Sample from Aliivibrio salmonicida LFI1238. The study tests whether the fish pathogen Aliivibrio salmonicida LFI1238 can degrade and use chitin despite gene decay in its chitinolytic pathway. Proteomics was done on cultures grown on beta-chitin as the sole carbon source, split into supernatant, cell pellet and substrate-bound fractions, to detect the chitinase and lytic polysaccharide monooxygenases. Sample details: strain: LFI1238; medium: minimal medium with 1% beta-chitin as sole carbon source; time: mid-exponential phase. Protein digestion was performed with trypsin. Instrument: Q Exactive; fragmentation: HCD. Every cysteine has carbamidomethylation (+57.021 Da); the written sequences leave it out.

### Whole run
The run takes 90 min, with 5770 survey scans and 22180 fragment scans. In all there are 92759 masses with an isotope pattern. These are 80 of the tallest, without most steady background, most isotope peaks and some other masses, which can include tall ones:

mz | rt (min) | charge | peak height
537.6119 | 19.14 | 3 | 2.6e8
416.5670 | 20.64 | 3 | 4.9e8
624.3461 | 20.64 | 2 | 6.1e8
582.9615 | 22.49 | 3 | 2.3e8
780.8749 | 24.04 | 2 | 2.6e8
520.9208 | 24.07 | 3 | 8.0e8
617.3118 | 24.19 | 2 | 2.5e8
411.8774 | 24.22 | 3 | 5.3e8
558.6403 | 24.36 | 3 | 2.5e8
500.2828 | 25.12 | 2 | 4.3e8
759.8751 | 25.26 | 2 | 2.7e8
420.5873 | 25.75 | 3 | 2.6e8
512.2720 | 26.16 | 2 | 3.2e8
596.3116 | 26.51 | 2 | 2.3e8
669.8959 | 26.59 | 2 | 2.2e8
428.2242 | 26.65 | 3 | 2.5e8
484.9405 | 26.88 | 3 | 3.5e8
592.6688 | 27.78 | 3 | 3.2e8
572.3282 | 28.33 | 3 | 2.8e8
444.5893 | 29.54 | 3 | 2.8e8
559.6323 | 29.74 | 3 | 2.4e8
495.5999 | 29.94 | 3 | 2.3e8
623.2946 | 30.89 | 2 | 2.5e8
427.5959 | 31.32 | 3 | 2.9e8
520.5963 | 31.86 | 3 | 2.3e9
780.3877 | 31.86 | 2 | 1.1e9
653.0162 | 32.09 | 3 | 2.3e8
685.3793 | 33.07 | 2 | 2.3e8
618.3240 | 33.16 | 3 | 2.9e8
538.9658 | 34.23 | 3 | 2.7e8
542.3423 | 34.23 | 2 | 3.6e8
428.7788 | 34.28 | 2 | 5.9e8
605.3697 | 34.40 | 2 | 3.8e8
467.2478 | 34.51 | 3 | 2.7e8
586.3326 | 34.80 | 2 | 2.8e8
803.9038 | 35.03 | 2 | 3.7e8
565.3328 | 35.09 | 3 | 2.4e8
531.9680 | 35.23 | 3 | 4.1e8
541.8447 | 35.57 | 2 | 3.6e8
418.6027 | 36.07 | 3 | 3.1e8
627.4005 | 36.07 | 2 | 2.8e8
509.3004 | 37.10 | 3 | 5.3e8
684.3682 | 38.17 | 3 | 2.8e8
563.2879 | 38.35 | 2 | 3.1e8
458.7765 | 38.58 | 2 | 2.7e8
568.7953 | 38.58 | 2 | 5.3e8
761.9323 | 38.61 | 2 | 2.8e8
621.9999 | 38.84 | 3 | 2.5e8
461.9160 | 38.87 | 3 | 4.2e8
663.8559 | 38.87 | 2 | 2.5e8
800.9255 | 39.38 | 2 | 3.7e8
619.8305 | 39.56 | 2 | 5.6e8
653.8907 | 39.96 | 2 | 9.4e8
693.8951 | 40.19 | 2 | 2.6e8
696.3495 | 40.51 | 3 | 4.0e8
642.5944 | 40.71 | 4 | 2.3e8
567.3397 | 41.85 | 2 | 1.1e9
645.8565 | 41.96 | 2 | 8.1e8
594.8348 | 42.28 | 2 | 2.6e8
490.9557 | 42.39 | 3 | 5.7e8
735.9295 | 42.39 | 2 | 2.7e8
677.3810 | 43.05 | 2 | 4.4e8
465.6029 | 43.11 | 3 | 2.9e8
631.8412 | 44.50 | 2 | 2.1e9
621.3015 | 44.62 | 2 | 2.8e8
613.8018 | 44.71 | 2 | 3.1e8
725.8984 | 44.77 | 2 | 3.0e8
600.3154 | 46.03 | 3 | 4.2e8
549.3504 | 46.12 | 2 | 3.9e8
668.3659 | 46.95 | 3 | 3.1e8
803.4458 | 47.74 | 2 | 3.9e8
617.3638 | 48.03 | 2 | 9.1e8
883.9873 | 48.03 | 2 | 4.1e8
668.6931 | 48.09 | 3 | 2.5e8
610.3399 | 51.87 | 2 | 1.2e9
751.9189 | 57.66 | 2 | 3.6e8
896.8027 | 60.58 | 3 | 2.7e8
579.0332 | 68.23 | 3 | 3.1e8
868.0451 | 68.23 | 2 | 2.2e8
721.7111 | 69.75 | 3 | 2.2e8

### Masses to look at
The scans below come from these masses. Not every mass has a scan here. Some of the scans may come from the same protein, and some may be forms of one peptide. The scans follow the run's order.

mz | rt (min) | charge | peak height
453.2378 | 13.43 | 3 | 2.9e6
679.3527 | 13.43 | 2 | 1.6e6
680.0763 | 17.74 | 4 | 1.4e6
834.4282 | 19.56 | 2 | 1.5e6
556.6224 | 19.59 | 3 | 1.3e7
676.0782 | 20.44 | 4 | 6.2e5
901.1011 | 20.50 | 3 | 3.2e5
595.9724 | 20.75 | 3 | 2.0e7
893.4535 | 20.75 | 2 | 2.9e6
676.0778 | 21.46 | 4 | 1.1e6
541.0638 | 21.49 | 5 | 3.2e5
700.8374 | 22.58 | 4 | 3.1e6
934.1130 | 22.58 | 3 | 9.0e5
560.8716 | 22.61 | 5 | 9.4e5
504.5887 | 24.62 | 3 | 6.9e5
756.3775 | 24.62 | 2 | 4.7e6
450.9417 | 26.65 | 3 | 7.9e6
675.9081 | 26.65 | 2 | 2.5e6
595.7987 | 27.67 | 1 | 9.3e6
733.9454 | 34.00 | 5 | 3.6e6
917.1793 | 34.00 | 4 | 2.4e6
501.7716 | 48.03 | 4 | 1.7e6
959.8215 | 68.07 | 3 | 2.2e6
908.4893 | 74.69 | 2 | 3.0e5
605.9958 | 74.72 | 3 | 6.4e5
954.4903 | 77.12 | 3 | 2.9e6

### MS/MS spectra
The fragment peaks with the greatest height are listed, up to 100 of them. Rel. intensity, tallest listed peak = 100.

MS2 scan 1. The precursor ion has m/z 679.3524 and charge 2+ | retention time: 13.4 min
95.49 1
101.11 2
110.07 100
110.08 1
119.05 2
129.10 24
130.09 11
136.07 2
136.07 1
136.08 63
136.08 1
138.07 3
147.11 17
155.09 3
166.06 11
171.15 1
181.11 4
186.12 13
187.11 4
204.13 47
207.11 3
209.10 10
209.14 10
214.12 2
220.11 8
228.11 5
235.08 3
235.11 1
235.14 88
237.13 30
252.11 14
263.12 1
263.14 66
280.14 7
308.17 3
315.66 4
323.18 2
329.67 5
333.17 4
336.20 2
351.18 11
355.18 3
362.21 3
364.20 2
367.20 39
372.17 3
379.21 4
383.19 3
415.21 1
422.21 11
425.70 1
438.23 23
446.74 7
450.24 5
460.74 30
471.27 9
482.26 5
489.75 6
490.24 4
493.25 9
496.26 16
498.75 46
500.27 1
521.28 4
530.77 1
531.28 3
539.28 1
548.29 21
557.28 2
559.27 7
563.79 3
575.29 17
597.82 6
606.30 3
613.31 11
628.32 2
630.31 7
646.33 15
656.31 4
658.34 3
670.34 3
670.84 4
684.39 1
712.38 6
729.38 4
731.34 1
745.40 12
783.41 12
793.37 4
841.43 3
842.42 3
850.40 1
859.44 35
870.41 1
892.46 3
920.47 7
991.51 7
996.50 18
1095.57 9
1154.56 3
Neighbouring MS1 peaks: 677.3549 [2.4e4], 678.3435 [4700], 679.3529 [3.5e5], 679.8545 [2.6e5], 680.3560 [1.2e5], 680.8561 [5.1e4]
Interpreted peaks: immonium H (110.07), a2 (235.14), b2 (263.14), immonium Y (136.08), y2 (204.13), y9^2 (498.75), y3 (367.20), y8 (859.44), b8^2 (460.74), int. VH (237.13), y1-H2O (129.10), y4 (438.23), y10^2 (548.29), y9 (996.50), y1 (147.11), y5 (575.29), b9^2 (496.26), y6 (646.33), int. HN (252.11), y2-H2O (186.12), b7 (783.41), y7 (745.40), y1-NH3 (130.09), int. HNVA (422.21), b5 (613.31), int. VHN (351.18), int. VH-CO (209.14), int. AH (209.10), y10 (1095.57), b9 (991.51), int. AHA (280.14), b8 (920.47), b6 (712.38), y11^2 (597.82), int. VVHN (450.24), y9-NH3^2 (490.24), int. AH-CO (181.11), parent-NH3^2 (670.84), y2-NH3 (187.11), int. VAHA (379.21), parent-H2O^2 (670.34), b10 (1154.56), y8-NH3 (842.42), b11^2 (606.30), int. AY-CO (207.11), int. HAY (372.17), b3 (362.21), int. VAH (308.17), immonium K (101.11), int. VVH (336.20), int. NV (214.12), a6 (684.39), int. AY (235.11)
Assignment: YVVHNVAHAYGK
Match probability: 0.99
Competing matches: n/a
From: Glutamine synthetase (glnA, B6EGQ9)

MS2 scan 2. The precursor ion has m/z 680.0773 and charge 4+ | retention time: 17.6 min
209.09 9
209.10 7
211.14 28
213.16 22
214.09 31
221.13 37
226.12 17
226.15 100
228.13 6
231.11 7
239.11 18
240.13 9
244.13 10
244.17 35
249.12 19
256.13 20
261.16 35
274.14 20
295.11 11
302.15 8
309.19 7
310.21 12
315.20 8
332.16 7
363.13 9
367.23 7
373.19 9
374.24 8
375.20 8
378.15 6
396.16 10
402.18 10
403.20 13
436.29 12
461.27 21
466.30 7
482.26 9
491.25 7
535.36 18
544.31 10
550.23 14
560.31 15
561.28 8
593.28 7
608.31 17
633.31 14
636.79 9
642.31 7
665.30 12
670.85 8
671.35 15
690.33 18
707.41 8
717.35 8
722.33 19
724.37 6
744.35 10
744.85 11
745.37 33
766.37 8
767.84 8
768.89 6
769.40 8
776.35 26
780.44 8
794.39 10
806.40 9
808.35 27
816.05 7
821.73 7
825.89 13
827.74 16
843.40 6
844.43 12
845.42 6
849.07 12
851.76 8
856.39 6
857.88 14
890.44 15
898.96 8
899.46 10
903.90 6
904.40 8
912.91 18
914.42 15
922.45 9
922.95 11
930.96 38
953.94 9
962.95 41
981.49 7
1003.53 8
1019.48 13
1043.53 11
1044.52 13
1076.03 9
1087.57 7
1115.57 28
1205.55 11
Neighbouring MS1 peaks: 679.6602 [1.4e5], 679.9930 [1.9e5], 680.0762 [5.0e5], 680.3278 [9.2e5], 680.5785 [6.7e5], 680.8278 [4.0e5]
Interpreted peaks: y18^2 (962.95), y2 (261.16), y15^2 (808.35), y4 (461.27), b3-H2O (256.13), b3 (274.14), y13^2 (722.33), int. PKPLV (535.36), b8 (890.44), y17^2 (914.42), y16^2 (857.88), b5-H2O (550.23), b4-H2O (403.20), int. PLV (310.21), int. PKPL (436.29), y23^3 (849.07), y2-NH3 (244.13), int. TFM[Oxidation] (396.16), y18-H2O^2 (953.94), int. PLVGD (482.26), int. M[Oxidation]PK (373.19), y11^2 (636.79), y20^3 (717.35), b9 (1003.53), y21^3 (766.37), y3 (374.24), y18^3 (642.31), int. PLVG (367.23), y10^2 (593.28), int. TFM[Oxidation]-H2O (378.15), y7-NH3 (843.40)
Assignment: TATFM[Oxidation]PKPLVGDNGSGMHVHM[Dioxidation]SLNK
Match probability: 0.45
Competing matches: TATFM[Oxidation]PKPLVGDNGSGM[Dioxidation]HVHMSLNK [0.40]; another sequence or form [0.15]
The fragments leave the site open.
From: Glutamine synthetase (glnA, B6EGQ9)

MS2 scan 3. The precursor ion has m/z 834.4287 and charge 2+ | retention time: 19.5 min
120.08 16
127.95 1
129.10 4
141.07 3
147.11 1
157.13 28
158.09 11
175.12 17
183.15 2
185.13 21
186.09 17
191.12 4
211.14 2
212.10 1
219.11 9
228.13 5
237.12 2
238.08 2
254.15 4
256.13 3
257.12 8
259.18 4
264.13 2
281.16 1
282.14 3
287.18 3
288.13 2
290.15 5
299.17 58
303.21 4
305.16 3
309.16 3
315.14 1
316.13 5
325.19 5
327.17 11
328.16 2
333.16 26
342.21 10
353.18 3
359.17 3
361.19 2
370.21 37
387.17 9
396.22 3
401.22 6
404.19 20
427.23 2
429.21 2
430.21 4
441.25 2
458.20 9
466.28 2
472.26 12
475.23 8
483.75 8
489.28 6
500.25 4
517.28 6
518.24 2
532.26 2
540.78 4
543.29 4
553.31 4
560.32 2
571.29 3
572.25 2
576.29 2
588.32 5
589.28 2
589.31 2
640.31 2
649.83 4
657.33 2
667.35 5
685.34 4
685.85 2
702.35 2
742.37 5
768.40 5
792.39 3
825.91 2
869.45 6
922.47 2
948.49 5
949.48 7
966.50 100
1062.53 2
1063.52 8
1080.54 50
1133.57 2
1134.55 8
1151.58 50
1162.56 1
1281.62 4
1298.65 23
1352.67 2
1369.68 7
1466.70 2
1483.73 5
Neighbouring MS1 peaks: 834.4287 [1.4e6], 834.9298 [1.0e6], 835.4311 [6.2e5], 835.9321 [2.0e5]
Interpreted peaks: y8 (966.50), b3 (299.17), y9 (1080.54), y10 (1151.58), b4 (370.21), a2 (157.13), int. NAF (333.16), y11 (1298.65), b2 (185.13), int. NAFA (404.19), y1 (175.12), int. NA (186.09), immonium F (120.08), y1-NH3 (158.09), a4 (342.21), int. AF (219.11), y9-NH3 (1063.52), y8^2 (483.75), y10-NH3 (1134.55), y8-NH3 (949.48), y12 (1369.68), a5 (489.28), b5 (517.28), y7 (869.45), y6 (768.40), y13^2 (742.37), y5 (667.35), int. AFA (290.15), int. IN (228.13), b6 (588.32), y8-H2O (948.49), y13 (1483.73), y4 (553.31), int. AF-CO (191.12), b5-NH3 (500.25), int. FANP (430.21), y2 (303.21), y9^2 (540.78), y11^2 (649.83), y11-NH3 (1281.62), b3-NH3 (282.14), b6-NH3 (571.29), b4-NH3 (353.18), b7 (702.35), y10^2 (576.29), y3 (466.28), a6 (560.32), parent-NH3^2 (825.91), y12-NH3 (1352.67), y9-NH3^2 (532.26), y13-NH3 (1466.70), y10-H2O (1133.57), y9-H2O (1062.53), int. NP (212.10), b3-H2O (281.16)
Assignment: AINAFANPTTNSYKR
Match probability: 0.99
Competing matches: n/a
From: Glutamine synthetase (glnA, B6EGQ9)

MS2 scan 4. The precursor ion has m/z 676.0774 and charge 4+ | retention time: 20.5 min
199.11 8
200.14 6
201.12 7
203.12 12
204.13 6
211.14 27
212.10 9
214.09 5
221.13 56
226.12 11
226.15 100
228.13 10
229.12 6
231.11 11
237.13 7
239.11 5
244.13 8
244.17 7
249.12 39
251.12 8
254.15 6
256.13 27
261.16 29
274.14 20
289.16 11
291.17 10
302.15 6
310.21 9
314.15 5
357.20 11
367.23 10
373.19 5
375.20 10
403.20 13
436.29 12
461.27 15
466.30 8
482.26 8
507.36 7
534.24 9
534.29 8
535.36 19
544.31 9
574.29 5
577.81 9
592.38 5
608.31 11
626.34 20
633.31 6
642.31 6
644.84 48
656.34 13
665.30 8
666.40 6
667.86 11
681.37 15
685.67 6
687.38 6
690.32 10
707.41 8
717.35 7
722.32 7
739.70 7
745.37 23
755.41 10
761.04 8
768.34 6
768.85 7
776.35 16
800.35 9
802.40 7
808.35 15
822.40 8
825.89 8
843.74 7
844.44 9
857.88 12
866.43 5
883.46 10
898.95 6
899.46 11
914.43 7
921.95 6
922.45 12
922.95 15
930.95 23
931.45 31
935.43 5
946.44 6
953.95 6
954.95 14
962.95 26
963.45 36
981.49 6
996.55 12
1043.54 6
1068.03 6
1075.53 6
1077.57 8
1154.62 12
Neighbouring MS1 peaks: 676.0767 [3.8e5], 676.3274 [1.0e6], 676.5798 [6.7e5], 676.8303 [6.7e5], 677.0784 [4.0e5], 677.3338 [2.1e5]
Interpreted peaks: y18^2 13C (963.45), y18-CH4SO^2 13C (931.45), y2 (261.16), b3-H2O (256.13), y18^2 (962.95), y18-CH4SO^2 (930.95), y6 (745.37), b3 (274.14), int. PKPLV (535.36), y15-CH4SO^2 (776.35), y4 (461.27), y15^2 (808.35), y6-CH4SO (681.37), b4-H2O (403.20), y16^2 (857.88), int. PKPL (436.29), int. MPK (357.20), y5 (608.31), int. PLVG (367.23), y13-CH4SO^2 (690.32), y5-CH4SO (544.31), int. PLV (310.21), y7 (844.44), b5-H2O (534.24), y2-NH3 (244.13), y21^3 (761.04), y12^2 (665.30), y16-CH4SO^2 (825.89), int. PLVGD (482.26), y23^3 (843.74), y17^2 (914.43), y20^3 (717.35), y13^2 (722.32), y12-CH4SO^2 (633.31), y8 (981.49), y20^2 (1075.53), y18^3 (642.31), y18-H2O^2 (953.95), y6^2 (373.19), int. PKPLVG (592.38)
Assignment: TATFMPKPLVGDNGSGM[Oxidation]HVHM[Oxidation]SLNK
Match probability: 0.99
Competing matches: n/a
From: Glutamine synthetase (glnA, B6EGQ9)
Probably co-isolated: TPSALQVHLDSGK (2+, m/z 676.86): b2 (199.11), y2 (204.13), y3 (291.17), y6 (656.34), y7 (755.41), y8 (883.46), y9 (996.55), y11 (1154.62)

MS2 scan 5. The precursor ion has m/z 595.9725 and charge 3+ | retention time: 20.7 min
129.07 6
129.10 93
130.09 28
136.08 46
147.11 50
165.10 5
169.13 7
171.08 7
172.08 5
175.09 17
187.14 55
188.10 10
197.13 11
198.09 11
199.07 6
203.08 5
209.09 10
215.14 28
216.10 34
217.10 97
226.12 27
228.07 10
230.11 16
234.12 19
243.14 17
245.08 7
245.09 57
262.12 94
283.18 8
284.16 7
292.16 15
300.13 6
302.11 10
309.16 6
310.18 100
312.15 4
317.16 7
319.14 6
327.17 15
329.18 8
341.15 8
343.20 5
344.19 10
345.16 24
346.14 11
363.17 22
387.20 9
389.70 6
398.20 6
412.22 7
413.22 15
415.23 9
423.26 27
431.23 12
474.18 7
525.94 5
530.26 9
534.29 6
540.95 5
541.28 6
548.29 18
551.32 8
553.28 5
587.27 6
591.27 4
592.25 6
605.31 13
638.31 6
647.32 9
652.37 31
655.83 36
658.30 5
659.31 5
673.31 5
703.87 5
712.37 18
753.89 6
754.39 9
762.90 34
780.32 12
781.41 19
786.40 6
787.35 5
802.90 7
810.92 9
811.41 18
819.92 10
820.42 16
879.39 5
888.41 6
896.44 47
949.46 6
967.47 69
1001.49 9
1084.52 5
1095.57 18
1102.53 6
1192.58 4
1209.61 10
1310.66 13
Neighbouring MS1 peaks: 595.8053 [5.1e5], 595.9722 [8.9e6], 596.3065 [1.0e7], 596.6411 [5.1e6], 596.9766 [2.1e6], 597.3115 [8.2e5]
Interpreted peaks: y2 (310.18), b2 (262.12), y1-H2O (129.10), y8 (967.47), b2-NH3 (245.09), int. TL-CO (187.14), y1 (147.11), y7 (896.44), immonium Y (136.08), y11^2 (655.83), y13^2 (762.90), int. NT (216.10), y5 (652.37), y1-NH3 (130.09), int. TL (215.14), y3 (423.26), b3-H2O (345.16), b3 (363.17), a2 (234.12), y6 (781.41), y12^2 (712.37), y9 (1095.57), y9^2 (548.29), int. NK (243.14), y14^2 13C (820.42), int. TQ (230.11), y2-H2O (292.16), y11 (1310.66), y10^2 (605.31), b3-NH3 (346.14), int. NT-H2O (198.09), int. TL-H2O (197.13), y10 (1209.61), y14^2 (819.92), int. TNK (344.19), int. NT-CO (188.10), y14-H2O^2 (810.92), int. TNKA (415.23), y11-NH3^2 (647.32), y13-NH3^2 (754.39), y4 (551.32), int. NTL (329.18), int. DETQ (474.18), int. DE (245.08), y13-H2O^2 (753.89), y4-NH3 (534.29), y8-H2O (949.46), y12-NH3^2 (703.87), int. TQI (343.20), y10-NH3 (1192.58)
Assignment: FNTLTNKADETQIYK
Match probability: 0.99
Competing matches: n/a
From: Glutamine synthetase (glnA, B6EGQ9)

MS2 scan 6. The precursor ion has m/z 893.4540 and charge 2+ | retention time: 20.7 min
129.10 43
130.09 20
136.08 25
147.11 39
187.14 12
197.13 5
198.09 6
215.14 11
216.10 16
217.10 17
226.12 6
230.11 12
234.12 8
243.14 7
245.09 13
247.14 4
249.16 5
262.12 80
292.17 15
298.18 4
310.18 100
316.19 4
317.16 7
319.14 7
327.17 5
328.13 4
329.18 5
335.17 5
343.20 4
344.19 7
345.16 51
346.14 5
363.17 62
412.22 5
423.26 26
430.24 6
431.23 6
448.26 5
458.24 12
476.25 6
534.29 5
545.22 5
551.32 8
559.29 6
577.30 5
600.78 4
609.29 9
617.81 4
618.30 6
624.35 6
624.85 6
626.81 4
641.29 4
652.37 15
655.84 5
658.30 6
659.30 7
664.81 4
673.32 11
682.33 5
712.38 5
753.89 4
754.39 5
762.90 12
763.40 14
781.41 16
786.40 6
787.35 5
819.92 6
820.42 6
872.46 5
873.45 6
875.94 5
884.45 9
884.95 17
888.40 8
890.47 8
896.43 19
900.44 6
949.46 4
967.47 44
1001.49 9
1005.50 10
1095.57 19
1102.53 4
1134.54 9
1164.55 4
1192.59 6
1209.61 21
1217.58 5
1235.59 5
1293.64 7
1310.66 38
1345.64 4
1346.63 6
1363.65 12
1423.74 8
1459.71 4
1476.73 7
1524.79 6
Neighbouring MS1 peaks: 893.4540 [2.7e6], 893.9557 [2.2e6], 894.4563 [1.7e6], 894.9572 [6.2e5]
The same neutral mass as scan 5, at another charge and at about the same time. The peaks in common include scan 5's y8, y9, y10, y11, y11^2, y12^2, y13^2 and y14^2.
Interpreted peaks: y2 (310.18), b2 (262.12), b3 (363.17), b3-H2O (345.16), y8 (967.47), y1-H2O (129.10), y1 (147.11), y11 (1310.66), y3 (423.26), immonium Y (136.08), y10 (1209.61), y1-NH3 (130.09), y9 (1095.57), y7 (896.43), parent-NH3^2 (884.95), int. NT (216.10), y6 (781.41), y2-H2O (292.17), y5 (652.37), y6-H2O (763.40), b2-NH3 (245.09), int. TL-CO (187.14), int. TQ (230.11), b4-H2O (458.24), y13^2 (762.90), b12 (1363.65), int. TL (215.14), b9 (1005.50), parent-H2O^2 (884.45), b11-H2O^2 (609.29), b10 (1134.54), y4 (551.32), a2 (234.12), b8 (890.47), y12 (1423.74), int. NK (243.14), int. TNK (344.19), y11-NH3 (1293.64), b13 (1476.73), int. NT-H2O (198.09), y14^2 13C (820.42), b8-NH3 (873.45), b11^2 (618.30), b5-H2O (559.29), b4 (476.25), y14^2 (819.92), y10-NH3 (1192.59), y13 (1524.79), b12-NH3 (1346.63), b11-H2O (1217.58), b11 (1235.59), b12^2 (682.33), int. NTL (329.18), y11^2 (655.84), y12^2 (712.38), a4 (448.26), y4-NH3 (534.29), int. TL-H2O (197.13), b5 (577.30), b8-H2O (872.46), a3 (335.17), y13-NH3^2 (754.39), b3-NH3 (346.14), y13-H2O^2 (753.89), int. TLT-H2O (298.18), y8-H2O (949.46), b12-H2O (1345.64), b13-NH3 (1459.71), int. TLT (316.19), int. TQI (343.20)
Assignment: FNTLTNKADETQIYK
Match probability: 0.99
Competing matches: n/a
From: Glutamine synthetase (glnA, B6EGQ9)

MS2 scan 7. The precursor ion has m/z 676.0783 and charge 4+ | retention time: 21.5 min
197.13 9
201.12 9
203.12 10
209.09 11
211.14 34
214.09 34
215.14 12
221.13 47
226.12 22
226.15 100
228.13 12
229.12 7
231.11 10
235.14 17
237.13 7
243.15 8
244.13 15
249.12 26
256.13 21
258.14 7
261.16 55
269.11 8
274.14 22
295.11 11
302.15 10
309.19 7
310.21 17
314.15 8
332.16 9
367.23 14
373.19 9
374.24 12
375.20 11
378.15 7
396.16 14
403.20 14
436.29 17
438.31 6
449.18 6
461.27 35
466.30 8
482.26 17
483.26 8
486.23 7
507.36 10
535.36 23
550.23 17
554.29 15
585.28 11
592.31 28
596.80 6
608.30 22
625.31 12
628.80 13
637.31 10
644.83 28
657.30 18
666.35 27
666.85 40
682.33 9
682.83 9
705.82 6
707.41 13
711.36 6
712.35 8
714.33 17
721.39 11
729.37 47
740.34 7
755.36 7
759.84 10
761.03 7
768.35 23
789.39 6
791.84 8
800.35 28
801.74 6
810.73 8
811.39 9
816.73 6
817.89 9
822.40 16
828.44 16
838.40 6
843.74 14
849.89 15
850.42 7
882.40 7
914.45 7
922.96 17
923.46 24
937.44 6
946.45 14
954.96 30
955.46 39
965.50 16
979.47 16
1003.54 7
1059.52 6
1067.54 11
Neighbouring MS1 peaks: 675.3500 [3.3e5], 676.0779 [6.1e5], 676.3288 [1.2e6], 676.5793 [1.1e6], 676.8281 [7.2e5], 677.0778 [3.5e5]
Same precursor as scan 4. A modification may sit on another residue here, which would move the fragments between the two sites. Shared peaks include that scan's b3, y2, y4, y21^3 and y23^3.
Interpreted peaks: y2 (261.16), y6 (729.37), y18^2 13C (955.46), y4 (461.27), y18^2 (954.96), y15^2 (800.35), y5 (592.31), y18-CH4SO^2 13C (923.46), y15-CH4SO^2 (768.35), int. PKPLV (535.36), b3 (274.14), b3-H2O (256.13), y12^2 (657.30), y13^2 (714.33), y18-CH4SO^2 (922.96), b5-H2O (550.23), int. PLV (310.21), int. PKPL (436.29), int. PLVGD (482.26), y7 (828.44), y8 (965.50), y2-NH3 (244.13), y16^2 (849.89), y18-NH3^2 (946.45), int. TFM[Oxidation] (396.16), y23^3 (843.74), b4-H2O (403.20), int. PLVG (367.23), y11^2 (628.80), y3 (374.24), y12-CH4SO^2 (625.31), y10^2 (585.28), y20^2 (1067.54), y13-CH4SO^2 13C (682.83), int. M[Oxidation]PK (373.19), y16-CH4SO^2 (817.89), y13-CH4SO^2 (682.33), y15-NH3^2 (791.84), y8^2 (483.26), y2-H2O (243.15), int. TFM[Oxidation]-H2O (378.15), y21^3 (761.03), y11-CH4SO^2 (596.80), y13-NH3^2 (705.82), y6-H2O (711.36), int. KPLV (438.31), b18^2 (937.44)
Assignment: TATFM[Oxidation]PKPLVGDNGSGM[Oxidation]HVHMSLNK
Match probability: 0.99
Competing matches: n/a
From: Glutamine synthetase (glnA, B6EGQ9)

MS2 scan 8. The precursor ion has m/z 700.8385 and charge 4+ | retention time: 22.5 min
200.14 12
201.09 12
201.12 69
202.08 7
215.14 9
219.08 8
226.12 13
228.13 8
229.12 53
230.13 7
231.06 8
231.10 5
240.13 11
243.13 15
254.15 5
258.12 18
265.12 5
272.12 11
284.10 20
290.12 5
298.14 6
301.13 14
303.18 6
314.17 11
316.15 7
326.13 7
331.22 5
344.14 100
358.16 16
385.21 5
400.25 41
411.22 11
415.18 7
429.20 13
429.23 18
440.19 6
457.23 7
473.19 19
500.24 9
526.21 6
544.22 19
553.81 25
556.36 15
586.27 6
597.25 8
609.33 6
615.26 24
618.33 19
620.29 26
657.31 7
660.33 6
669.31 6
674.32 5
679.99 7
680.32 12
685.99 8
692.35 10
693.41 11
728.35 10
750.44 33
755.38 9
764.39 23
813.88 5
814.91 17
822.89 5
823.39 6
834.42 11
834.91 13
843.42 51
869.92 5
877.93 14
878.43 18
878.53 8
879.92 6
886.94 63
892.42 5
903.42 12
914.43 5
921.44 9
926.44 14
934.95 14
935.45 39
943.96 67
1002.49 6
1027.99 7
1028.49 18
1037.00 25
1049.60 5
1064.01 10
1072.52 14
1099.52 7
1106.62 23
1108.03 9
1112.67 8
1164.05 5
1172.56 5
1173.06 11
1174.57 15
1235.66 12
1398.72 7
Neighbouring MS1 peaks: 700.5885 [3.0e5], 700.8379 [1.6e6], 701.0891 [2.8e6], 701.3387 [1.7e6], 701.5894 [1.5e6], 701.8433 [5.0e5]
Interpreted peaks: b3 (344.14), a2 (201.12), y18^2 (943.96), y17^2 (886.94), b2 (229.12), y16^2 (843.42), y4 (400.25), y18-NH3^2 (935.45), y7 (750.44), y11^2 (553.81), y19^2 (1037.00), y14^2 (764.39), y11 (1106.62), int. DDIE (473.19), y12^2 (618.33), int. AW (258.12), a4 (429.23), y17-NH3^2 (878.43), y15^2 (814.91), int. DIE (358.16), int. IE (243.13), y5 (556.36), y18-H2O^2 (934.95), int. WN (301.13), y20^2 (1072.52), y17-H2O^2 (877.93), y16-NH3^2 (834.91), int. DIEA (429.20), int. EA (201.09), y12 (1235.66), int. IEA (314.17), y6 (693.41), y16-H2O^2 (834.42), int. EAA (272.12), y22^2 13C (1173.06), y20-NH3^2 (1064.01), b7 (728.35), y21^2 (1108.03), int. IE-CO (215.14), y14-H2O^2 (755.38), y8 (878.53), int. DD (231.06), y19-H2O^2 (1027.99), int. AW-CO (230.13), a3 (316.15), b3-H2O (326.13), int. NS (202.08), b4 (457.23), b6 (657.31), y21-NH3^2 (1099.52), y13 (1398.72), y12-H2O^2 (609.33), b5 (586.27), y22^2 (1172.56), y22-NH3^2 (1164.05), int. PGV (254.15), y10 (1049.60), int. IEAA (385.21), int. TE (231.10), b8 (914.43)
Assignment: IDDIEAAWNSGTEYEGGNKGHRPGVK
Match probability: 0.99
Competing matches: n/a
From: Glutamine synthetase (glnA, B6EGQ9)

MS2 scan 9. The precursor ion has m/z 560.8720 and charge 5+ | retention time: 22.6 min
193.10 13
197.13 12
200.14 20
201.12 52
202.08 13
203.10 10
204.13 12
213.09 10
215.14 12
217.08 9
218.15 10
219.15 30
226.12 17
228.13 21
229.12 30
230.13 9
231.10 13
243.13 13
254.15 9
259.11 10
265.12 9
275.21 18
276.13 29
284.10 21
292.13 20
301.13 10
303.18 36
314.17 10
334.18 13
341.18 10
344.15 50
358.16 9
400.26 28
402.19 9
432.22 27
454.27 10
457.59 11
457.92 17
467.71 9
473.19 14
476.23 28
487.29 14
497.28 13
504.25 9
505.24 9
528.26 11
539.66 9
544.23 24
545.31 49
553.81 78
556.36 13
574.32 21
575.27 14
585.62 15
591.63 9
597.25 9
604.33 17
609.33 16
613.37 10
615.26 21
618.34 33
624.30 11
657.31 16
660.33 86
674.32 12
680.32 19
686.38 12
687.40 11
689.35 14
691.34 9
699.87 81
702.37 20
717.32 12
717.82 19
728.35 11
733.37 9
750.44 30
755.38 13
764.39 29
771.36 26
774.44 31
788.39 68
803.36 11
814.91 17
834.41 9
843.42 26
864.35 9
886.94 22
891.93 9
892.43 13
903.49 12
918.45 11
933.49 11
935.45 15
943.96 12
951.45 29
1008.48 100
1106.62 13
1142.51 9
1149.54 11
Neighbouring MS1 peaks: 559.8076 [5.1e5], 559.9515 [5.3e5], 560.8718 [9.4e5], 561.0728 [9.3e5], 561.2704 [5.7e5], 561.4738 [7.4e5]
Same neutral mass as scan 8, at another charge and at about the same time. Shared peaks include scan 8's y11, y11^2, y12^2, y14^2, y15^2, y16^2, y17^2 and y18^2.
Interpreted peaks: y13^2 (699.87), y11^2 (553.81), a2 (201.12), b3 (344.15), y12^2 (618.34), b2 (229.12), y7 (750.44), y14^2 (764.39), y4 (400.26), y16^2 (843.42), y17^2 (886.94), y15^2 (814.91), y12-H2O^2 (609.33), b6 (657.31), y18-NH3^2 (935.45), int. DDIE (473.19), y14-H2O^2 (755.38), y5 (556.36), y11 (1106.62), y18^2 (943.96), b7 (728.35), int. IEA (314.17), y17^3 (591.63), y16-H2O^2 (834.41), int. DIE (358.16), int. PGV (254.15)
Assignment: IDDIEAAWNSGTEYEGGNKGHRPGVK
Match probability: 0.99
Competing matches: n/a
From: Glutamine synthetase (glnA, B6EGQ9)

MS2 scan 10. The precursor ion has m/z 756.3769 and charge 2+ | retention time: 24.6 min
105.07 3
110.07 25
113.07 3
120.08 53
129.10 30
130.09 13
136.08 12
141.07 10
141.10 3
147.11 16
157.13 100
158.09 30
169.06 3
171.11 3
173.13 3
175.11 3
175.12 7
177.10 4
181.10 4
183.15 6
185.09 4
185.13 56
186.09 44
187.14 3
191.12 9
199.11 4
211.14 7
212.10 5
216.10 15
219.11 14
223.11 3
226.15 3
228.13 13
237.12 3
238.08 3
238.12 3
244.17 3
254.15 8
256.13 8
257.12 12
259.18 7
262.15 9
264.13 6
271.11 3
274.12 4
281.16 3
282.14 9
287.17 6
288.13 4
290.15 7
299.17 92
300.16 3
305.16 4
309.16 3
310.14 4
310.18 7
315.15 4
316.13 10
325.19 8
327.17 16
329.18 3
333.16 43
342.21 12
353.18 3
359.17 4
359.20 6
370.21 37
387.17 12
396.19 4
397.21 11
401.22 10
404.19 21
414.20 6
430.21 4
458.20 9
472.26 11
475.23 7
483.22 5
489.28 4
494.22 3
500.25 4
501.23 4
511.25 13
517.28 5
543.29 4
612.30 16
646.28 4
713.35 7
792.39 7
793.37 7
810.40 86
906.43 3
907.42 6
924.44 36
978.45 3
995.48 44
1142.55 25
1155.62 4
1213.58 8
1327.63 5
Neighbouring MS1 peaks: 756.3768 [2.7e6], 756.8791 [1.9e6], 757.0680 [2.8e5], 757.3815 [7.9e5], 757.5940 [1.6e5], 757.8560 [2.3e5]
Against scan 3, the neutral mass is about 156.10 Da lighter. Shared peaks include that scan's b2, b3, b4 and b5. Moved by the same mass: that scan's y2 to 147.11 (y1 here), y3 to 310.18 (y2 here), y4 to 397.21 (y3 here), y5 to 511.25 (y4 here), y6 to 612.30 (y5 here).
Interpreted peaks: a2 (157.13), b3 (299.17), y7 (810.40), b2 (185.13), immonium F (120.08), y9 (995.48), int. NA (186.09), int. NAF (333.16), b4 (370.21), y8 (924.44), y1-H2O (129.10), int. NA-CO (158.09), y10 (1142.55), int. NAFA (404.19), y1 (147.11), y5 (612.30), int. TN (216.10), int. AF (219.11), y4 (511.25), y1-NH3 (130.09), int. IN (228.13), immonium Y (136.08), a4 (342.21), y3 (397.21), int. AF-CO (191.12), b3-NH3 (282.14), y11 (1213.58), int. AFA (290.15), y7-NH3 (793.37), y6 (713.35), y2 (310.18), y7-H2O (792.39), int. NPTT (414.20), y8-NH3 (907.42), b5 (517.28), y12 (1327.63), int. NP (212.10), int. FANP (430.21), int. PTTNS (501.23), a5 (489.28), b5-NH3 (500.25), int. PT (199.11), int. PT-H2O (181.10), y9-NH3 (978.45), b3-H2O (281.16), y8-H2O (906.43), y4-NH3 (494.22), int. PTT (300.16), b4-NH3 (353.18), int. PT-CO (171.11)
Assignment: AINAFANPTTNSYK
Match probability: 0.99
Competing matches: n/a
From: Glutamine synthetase (glnA, B6EGQ9)

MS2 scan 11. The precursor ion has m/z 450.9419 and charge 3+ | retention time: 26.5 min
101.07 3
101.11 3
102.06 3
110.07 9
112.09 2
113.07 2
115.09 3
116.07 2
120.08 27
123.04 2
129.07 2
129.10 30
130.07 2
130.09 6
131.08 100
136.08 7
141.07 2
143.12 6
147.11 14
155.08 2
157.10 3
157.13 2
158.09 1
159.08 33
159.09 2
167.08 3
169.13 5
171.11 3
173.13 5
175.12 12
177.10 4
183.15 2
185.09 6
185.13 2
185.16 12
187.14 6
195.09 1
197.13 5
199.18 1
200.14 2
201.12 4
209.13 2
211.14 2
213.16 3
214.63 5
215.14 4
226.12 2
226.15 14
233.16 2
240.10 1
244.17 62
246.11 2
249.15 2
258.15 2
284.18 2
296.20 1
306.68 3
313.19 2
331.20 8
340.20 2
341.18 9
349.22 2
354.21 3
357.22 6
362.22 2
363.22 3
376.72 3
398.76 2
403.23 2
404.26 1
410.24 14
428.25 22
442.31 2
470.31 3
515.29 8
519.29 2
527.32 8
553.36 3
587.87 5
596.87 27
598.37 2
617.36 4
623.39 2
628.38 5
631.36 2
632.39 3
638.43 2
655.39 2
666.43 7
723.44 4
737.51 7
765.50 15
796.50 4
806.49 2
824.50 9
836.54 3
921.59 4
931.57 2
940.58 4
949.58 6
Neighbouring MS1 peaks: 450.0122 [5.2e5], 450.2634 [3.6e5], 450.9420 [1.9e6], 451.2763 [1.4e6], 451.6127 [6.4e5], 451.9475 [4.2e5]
Interpreted peaks: a2 (131.08), y2 (244.17), b2 (159.08), y1-H2O (129.10), y11^2 (596.87), y4 (428.25), y4-H2O (410.24), y2-H2O (226.15), y1 (147.11), b8 (824.50), b4-H2O (341.18), b5 (515.29), y5 (527.32), y3 (331.20), int. SIR (357.22), int. PS (185.09), y1-NH3 (130.09), y4^2 (214.63), int. PV-CO (169.13), int. SI-CO (173.13), y11-H2O^2 (587.87), b6 (628.38), int. PV (197.13), y7 (723.44), a8 (796.50), int. SI (201.12), b7^2 (363.22), int. PS-H2O (167.08), b7-H2O^2 (354.21), y3-H2O^2 (157.10), int. SIRI (470.31), y10^2 (553.36), immonium K (101.11), y3-H2O (313.19), int. IP-CO (183.15), b5-H2O^2 (249.15), b3 (246.11), b8-H2O (806.49), b5^2 (258.15), y12-H2O^2 (623.39), b2-H2O (141.07), int. IP (211.14), immonium R-NH3 (112.09), y7^2 (362.22), int. PVV (296.20)
Assignment: SASIRIPVVPSPK
Match probability: 0.99
Competing matches: n/a
From: Glutamine synthetase (glnA, B6EGQ9)

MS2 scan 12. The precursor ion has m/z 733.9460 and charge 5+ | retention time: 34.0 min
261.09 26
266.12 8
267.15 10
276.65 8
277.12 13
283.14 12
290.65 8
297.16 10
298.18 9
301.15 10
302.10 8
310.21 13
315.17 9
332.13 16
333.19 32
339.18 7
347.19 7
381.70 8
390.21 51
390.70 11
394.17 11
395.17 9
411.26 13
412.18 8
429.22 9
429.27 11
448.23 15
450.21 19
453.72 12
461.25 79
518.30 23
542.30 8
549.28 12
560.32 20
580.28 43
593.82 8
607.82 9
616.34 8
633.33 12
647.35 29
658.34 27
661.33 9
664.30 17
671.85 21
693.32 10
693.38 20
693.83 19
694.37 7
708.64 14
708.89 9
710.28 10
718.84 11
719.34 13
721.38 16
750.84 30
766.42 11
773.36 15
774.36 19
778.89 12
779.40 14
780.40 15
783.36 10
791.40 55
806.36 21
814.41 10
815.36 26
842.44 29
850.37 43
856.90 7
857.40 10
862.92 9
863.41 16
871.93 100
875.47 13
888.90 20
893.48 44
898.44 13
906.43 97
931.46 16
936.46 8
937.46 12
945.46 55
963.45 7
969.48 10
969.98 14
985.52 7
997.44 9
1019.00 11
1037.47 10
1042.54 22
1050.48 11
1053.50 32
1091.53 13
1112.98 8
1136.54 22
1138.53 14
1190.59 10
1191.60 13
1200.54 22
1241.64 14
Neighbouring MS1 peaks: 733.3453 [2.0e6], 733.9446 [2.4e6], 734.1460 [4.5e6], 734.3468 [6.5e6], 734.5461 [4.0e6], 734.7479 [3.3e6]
Interpreted peaks: b16^2 (871.93), y9 (906.43), y4 (461.25), y8 (791.40), b17^2 (945.46), y3 (390.21), b8 (893.48), b5 (580.28), y2 (333.19), y10 (1053.50), y14^2 (750.84), y6 (647.35), y15^2 (815.36), y11 (1200.54), y11-CH4SO (1136.54), y15-H2O^2 (806.36), b12^2 (671.85), y16^2 (888.90), y5 (560.32), int. PSHQ (450.21), int. PSHQVD (664.30), b13^2 (721.38), b16-NH3^2 (863.41), b7 (780.40), b12^3 (448.23), b14^2 13C (779.40), int. ISIP (411.26), int. FE (277.12), y14-CH4SO^2 13C (719.34), b8-H2O (875.47), b14^2 (778.89), int. PSHQV (549.28), y9^2 (453.72), y14-CH4SO^2 (718.84), b7^2 (390.70), b18^2 (1019.00), b15^2 (814.41), y13^2 (693.32), y15-CH4SO^2 (783.36), int. DGK (301.15), y16-CH4SO^2 13C (857.40), b3-H2O (297.16), b11^2 (607.82), y13-CH4SO^2 (661.33), b3 (315.17), int. SIP (298.18), b16-H2O^2 (862.92), int. EQH (395.17), b7-H2O^2 (381.70), b17-H2O^2 (936.46), int. DAD (302.10), int. QH (266.12), b5^2 (290.65), y20^2 (1112.98), y16-CH4SO^2 (856.90), b6^2 (347.19)
Assignment: GKEQHISIPSHQVDADFFEDGKM[Oxidation]FDGSSVAGWK
Match probability: 0.99
Competing matches: n/a
From: Glutamine synthetase (glnA, B6EGQ9)

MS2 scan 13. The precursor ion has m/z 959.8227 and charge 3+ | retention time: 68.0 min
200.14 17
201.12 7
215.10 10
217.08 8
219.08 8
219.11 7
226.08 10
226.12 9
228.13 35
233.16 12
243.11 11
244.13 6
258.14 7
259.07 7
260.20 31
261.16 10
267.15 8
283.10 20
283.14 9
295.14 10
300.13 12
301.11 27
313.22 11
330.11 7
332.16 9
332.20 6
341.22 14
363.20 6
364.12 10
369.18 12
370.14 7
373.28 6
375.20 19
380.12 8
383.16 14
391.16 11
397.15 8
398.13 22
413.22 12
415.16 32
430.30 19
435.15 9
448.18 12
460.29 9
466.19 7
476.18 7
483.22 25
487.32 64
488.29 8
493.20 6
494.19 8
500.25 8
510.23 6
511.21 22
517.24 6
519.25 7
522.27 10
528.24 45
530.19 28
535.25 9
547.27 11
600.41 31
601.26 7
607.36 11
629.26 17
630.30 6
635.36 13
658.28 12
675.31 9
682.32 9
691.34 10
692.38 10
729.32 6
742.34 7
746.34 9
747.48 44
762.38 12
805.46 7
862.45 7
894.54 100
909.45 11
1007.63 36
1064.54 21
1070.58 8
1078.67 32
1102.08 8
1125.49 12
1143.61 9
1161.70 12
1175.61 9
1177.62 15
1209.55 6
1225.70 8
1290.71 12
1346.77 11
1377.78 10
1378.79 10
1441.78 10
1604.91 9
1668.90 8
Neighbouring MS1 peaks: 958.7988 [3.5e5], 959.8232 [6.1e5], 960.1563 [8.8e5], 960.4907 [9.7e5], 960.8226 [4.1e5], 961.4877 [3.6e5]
Interpreted peaks: y8 (894.54), y5 (487.32), b5 (528.24), y7 (747.48), y9 (1007.63), int. NL (228.13), y10 (1078.67), b4 (415.16), y2 (260.20), y6 (600.41), b3 (301.11), b5-NH3 (511.21), b4-NH3 (398.13), b3-H2O (283.10), int. NLF (375.20), y4 (430.30), int. NL-CO (200.14), int. IGGI (341.22), y11-CH4SO (1161.70), int. LF-CO (233.16), b6-NH3 (658.28), int. GQNL (413.22), int. GQN (300.13), int. FAGD (391.16), int. QN (243.11), y13-CH4SO 13C (1378.79), y13 (1441.78), int. SEM[Oxidation] (364.12), int. LF (261.16), int. FF (295.14), y13-CH4SO (1377.78), int. SEM[Oxidation]A (435.15), int. M[Oxidation]AI (332.16), y16-CH4SO (1604.91), b6 (675.31), y22-CH4SO^2 (1143.61), y22^2 (1175.61), b7 (746.34), int. FF-CO (267.15), a5 (500.25), b4-H2O (397.15), y11 (1225.70), int. SE (217.08), y21^2 (1102.08), y16 (1668.90), int. M[Oxidation]A (219.08), int. LS (201.12), int. FA (219.11), int. GLS (258.14), y3 (373.28), b5-H2O (510.23), b7-NH3 (729.32), b11 (1209.55), int. LFA (332.20), int. DK (244.13)
Assignment: DGQNLFAGDKYGGLSEM[Oxidation]AIFFIGGIIK
Match probability: 0.99
Competing matches: n/a
From: Glutamine synthetase (glnA, B6EGQ9)

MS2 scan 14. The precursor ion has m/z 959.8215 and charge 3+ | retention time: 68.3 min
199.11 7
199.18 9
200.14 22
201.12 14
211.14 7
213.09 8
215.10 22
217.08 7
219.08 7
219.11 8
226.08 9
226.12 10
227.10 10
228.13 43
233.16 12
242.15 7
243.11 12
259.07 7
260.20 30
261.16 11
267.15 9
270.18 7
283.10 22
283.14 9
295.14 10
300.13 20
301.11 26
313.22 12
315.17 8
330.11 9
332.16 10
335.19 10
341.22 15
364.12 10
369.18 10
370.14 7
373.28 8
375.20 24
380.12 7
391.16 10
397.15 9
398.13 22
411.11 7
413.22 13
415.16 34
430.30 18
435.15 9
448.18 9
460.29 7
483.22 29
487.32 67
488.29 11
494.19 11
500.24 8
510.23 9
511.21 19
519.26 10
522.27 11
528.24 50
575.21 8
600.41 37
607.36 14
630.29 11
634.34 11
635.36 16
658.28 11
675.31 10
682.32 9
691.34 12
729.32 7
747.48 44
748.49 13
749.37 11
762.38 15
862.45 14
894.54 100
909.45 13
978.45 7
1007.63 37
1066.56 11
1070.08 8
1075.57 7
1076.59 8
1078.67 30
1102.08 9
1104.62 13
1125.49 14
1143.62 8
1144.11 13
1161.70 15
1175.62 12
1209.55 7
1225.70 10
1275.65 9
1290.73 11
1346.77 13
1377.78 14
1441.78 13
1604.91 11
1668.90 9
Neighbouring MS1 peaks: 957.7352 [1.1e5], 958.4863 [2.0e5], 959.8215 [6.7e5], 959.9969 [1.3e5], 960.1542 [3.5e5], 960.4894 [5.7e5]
Same precursor as scan 13 and at about the same time. Shared peaks include scan 13's y8, y9, y10, y11, y13, y16, y21^2 and y22^2.
Interpreted peaks: y8 (894.54), y5 (487.32), b5 (528.24), y7 (747.48), int. NL (228.13), y9 (1007.63), y6 (600.41), b4 (415.16), y2 (260.20), y10 (1078.67), b3 (301.11), int. NLF (375.20), b3-H2O (283.10), b4-NH3 (398.13), int. NL-CO (200.14), int. GQN (300.13), b5-NH3 (511.21), y4 (430.30), int. IGGI (341.22), y11-CH4SO (1161.70), y13-CH4SO (1377.78), int. LS (201.12), y13 (1441.78), int. GQNL (413.22), y22-CH4SO^2 13C (1144.11), int. QN (243.11), y22^2 (1175.62), int. LF-CO (233.16), int. LF (261.16), y16-CH4SO (1604.91), y20^2 (1066.56), b6-NH3 (658.28), b6 (675.31), int. FAGD (391.16), int. M[Oxidation]AI (332.16), int. FF (295.14), y11 (1225.70), int. SEM[Oxidation] (364.12), y16 (1668.90), int. SEM[Oxidation]A (435.15), int. FF-CO (267.15), b5-H2O (510.23), b4-H2O (397.15), y21^2 (1102.08), y3 (373.28), int. FA (219.11), int. GGLS (315.17), y21-CH4SO^2 (1070.08), a5 (500.24), y22-CH4SO^2 (1143.62), b7-NH3 (729.32), b11 (1209.55), int. M[Oxidation]A (219.08), int. SE (217.08)
Assignment: DGQNLFAGDKYGGLSEM[Oxidation]AIFFIGGIIK
Match probability: 0.99
Competing matches: n/a
From: Glutamine synthetase (glnA, B6EGQ9)

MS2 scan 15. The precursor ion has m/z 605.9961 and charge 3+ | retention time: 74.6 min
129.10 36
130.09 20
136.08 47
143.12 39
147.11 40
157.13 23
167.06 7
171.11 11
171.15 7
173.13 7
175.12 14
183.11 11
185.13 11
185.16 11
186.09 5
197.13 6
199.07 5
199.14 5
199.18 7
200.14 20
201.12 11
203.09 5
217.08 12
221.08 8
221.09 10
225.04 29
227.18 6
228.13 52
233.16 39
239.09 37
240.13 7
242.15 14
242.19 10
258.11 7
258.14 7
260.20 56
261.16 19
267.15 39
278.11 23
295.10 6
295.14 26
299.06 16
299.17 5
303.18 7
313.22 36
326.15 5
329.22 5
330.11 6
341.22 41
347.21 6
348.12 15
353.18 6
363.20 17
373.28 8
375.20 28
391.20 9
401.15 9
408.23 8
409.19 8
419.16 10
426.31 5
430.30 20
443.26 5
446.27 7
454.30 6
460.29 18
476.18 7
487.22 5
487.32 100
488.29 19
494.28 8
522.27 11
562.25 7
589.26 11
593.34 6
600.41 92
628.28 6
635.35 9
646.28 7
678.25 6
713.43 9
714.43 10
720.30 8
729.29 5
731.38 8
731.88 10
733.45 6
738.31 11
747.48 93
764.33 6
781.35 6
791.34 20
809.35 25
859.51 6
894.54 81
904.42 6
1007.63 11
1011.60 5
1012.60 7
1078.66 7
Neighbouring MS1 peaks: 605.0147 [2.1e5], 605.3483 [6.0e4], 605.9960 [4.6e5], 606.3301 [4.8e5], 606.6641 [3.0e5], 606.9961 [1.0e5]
Relative to scan 14, the neutral mass is about 1061.48 Da lighter. Recurring here: that scan's y3, y4, y5, y6, y7, y8, y9 and y10.
Interpreted peaks: y5 (487.32), y7 (747.48), y6 (600.41), y8 (894.54), y2 (260.20), int. GGL (228.13), immonium Y (136.08), int. IGGI (341.22), y1 (147.11), int. FF-CO (267.15), int. GL-CO (143.12), int. IF-CO (233.16), y1-H2O (129.10), int. FIGG (375.20), int. FF (295.14), b8 (809.35), b3 (278.11), int. AI-CO (157.13), y4 (430.30), b8-H2O (791.34), y1-NH3 (130.09), int. IF (261.16), a4 (363.20), int. SEM (348.12), int. SE (217.08), b7 (738.31), y9 (1007.63), int. AI (185.13), int. LS (201.12), b6-H2O (589.26), int. GL (171.11), int. LS-H2O (183.11), y2-H2O (242.19), int. SEMA (419.16), b2 (221.09), b4 (391.20), int. IFF (408.23), y3 (373.28), b7-H2O (720.30), int. GLS (258.14), int. II-CO (199.18), int. GLS-H2O (240.13), int. LS-CO (173.13), y10 (1078.66), a8 (781.35), b9-H2O (904.42), int. SEM-H2O (330.11), int. II (227.18), int. MA (203.09), int. SE-H2O (199.07)
Assignment: YGGLSEMAIFFIGGIIK
Match probability: 0.99
Competing matches: n/a
From: Glutamine synthetase (glnA, B6EGQ9)

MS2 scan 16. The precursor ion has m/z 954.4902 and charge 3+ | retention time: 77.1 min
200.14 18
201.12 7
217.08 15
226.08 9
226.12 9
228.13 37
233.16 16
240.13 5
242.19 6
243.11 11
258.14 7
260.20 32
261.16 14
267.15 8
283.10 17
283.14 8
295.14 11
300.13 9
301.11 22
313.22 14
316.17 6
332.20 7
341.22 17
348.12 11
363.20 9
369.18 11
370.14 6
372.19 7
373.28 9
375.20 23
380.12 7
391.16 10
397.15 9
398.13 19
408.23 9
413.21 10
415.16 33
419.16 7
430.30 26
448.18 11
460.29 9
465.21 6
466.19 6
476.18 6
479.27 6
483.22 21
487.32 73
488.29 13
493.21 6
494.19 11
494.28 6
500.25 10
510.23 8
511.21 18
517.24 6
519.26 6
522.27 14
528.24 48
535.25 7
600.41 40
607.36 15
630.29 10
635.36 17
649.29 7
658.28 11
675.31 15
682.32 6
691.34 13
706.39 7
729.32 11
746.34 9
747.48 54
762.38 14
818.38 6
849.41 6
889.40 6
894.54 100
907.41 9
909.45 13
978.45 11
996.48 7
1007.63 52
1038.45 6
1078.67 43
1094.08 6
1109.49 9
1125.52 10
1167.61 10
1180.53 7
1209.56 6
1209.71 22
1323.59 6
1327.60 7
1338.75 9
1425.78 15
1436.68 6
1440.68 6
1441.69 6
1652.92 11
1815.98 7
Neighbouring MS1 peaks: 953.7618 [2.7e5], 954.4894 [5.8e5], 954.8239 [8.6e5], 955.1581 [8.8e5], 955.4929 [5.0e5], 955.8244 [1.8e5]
Against scan 14, the neutral mass is about 15.99 Da lighter. The peaks in common include that scan's y3, y4, y5, y6, y7, y8, y9 and y10. Shifted by that mass, divided by the ion's charge: scan 14's y11 to 1209.71, y13 to 1425.78, y21^2 to 1094.08, y22^2 to 1167.61.
Interpreted peaks: y8 (894.54), y5 (487.32), y7 (747.48), y9 (1007.63), b5 (528.24), y10 (1078.67), y6 (600.41), int. NL (228.13), b4 (415.16), y2 (260.20), y4 (430.30), int. NLF (375.20), b3 (301.11), y11 (1209.71), b4-NH3 (398.13), b5-NH3 (511.21), int. NL-CO (200.14), int. IGGI (341.22), b3-H2O (283.10), int. LF-CO (233.16), y13 (1425.78), int. SE (217.08), b6 (675.31), int. LF (261.16), int. QN (243.11), int. FF (295.14), int. SEM (348.12), b6-NH3 (658.28), b7-NH3 (729.32), int. FAGD (391.16), a5 (500.25), y22^2 (1167.61), int. GQNL (413.21), int. IFF (408.23), y3 (373.28), y12 (1338.75), b7 (746.34), int. GQN (300.13), b4-H2O (397.15), int. FF-CO (267.15), b5-H2O (510.23), int. LS (201.12), int. SEMA (419.16), int. LFA (332.20), int. AGDK (372.19), y17 (1815.98), int. GLS (258.14), b16-NH3^2 (818.38), int. MAI (316.17), int. AIFF (479.27), b13 (1323.59), y21^2 (1094.08), b11 (1209.56), y2-H2O (242.19), b14 (1436.68), int. GLS-H2O (240.13)
Assignment: DGQNLFAGDKYGGLSEMAIFFIGGIIK
Match probability: 0.99
Competing matches: n/a
From: Glutamine synthetase (glnA, B6EGQ9)

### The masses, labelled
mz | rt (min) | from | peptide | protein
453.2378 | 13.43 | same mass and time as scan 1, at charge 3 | YVVHNVAHAYGK | glnA
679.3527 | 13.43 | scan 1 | YVVHNVAHAYGK | glnA
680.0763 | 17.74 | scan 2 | TATFM[Oxidation]PKPLVGDNGSGMHVHM[Dioxidation]SLNK (site uncertain) | glnA
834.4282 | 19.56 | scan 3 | AINAFANPTTNSYKR | glnA
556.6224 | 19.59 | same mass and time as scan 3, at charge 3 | AINAFANPTTNSYKR | glnA
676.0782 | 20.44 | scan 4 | TATFMPKPLVGDNGSGM[Oxidation]HVHM[Oxidation]SLNK | glnA
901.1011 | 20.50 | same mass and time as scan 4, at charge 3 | TATFMPKPLVGDNGSGM[Oxidation]HVHM[Oxidation]SLNK | glnA
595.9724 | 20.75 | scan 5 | FNTLTNKADETQIYK | glnA
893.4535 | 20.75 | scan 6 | FNTLTNKADETQIYK | glnA
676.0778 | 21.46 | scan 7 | TATFM[Oxidation]PKPLVGDNGSGM[Oxidation]HVHMSLNK | glnA
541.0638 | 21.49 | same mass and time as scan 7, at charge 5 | TATFM[Oxidation]PKPLVGDNGSGM[Oxidation]HVHMSLNK | glnA
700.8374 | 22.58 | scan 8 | IDDIEAAWNSGTEYEGGNKGHRPGVK | glnA
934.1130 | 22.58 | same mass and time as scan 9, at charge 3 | IDDIEAAWNSGTEYEGGNKGHRPGVK | glnA
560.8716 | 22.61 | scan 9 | IDDIEAAWNSGTEYEGGNKGHRPGVK | glnA
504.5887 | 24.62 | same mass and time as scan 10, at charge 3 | AINAFANPTTNSYK | glnA
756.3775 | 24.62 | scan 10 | AINAFANPTTNSYK | glnA
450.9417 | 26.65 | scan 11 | SASIRIPVVPSPK | glnA
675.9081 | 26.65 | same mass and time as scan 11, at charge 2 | SASIRIPVVPSPK | glnA
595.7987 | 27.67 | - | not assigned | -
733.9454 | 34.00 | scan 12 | GKEQHISIPSHQVDADFFEDGKM[Oxidation]FDGSSVAGWK | glnA
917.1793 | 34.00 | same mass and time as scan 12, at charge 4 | GKEQHISIPSHQVDADFFEDGKM[Oxidation]FDGSSVAGWK | glnA
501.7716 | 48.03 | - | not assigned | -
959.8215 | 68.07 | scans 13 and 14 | DGQNLFAGDKYGGLSEM[Oxidation]AIFFIGGIIK | glnA
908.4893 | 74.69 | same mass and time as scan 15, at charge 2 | YGGLSEMAIFFIGGIIK | glnA
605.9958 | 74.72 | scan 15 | YGGLSEMAIFFIGGIIK | glnA
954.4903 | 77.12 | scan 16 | DGQNLFAGDKYGGLSEMAIFFIGGIIK | glnA

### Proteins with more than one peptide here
- Scans 1, 2, 3, 4, 5, 6, 7, 8, 9, 10, 11, 12, 13, 14, 15 and 16: 10 peptides of Glutamine synthetase (glnA, B6EGQ9). These scans cover residues 27-59, 152-177, 226-304, 308-322 and 341-353 of its 469 residues.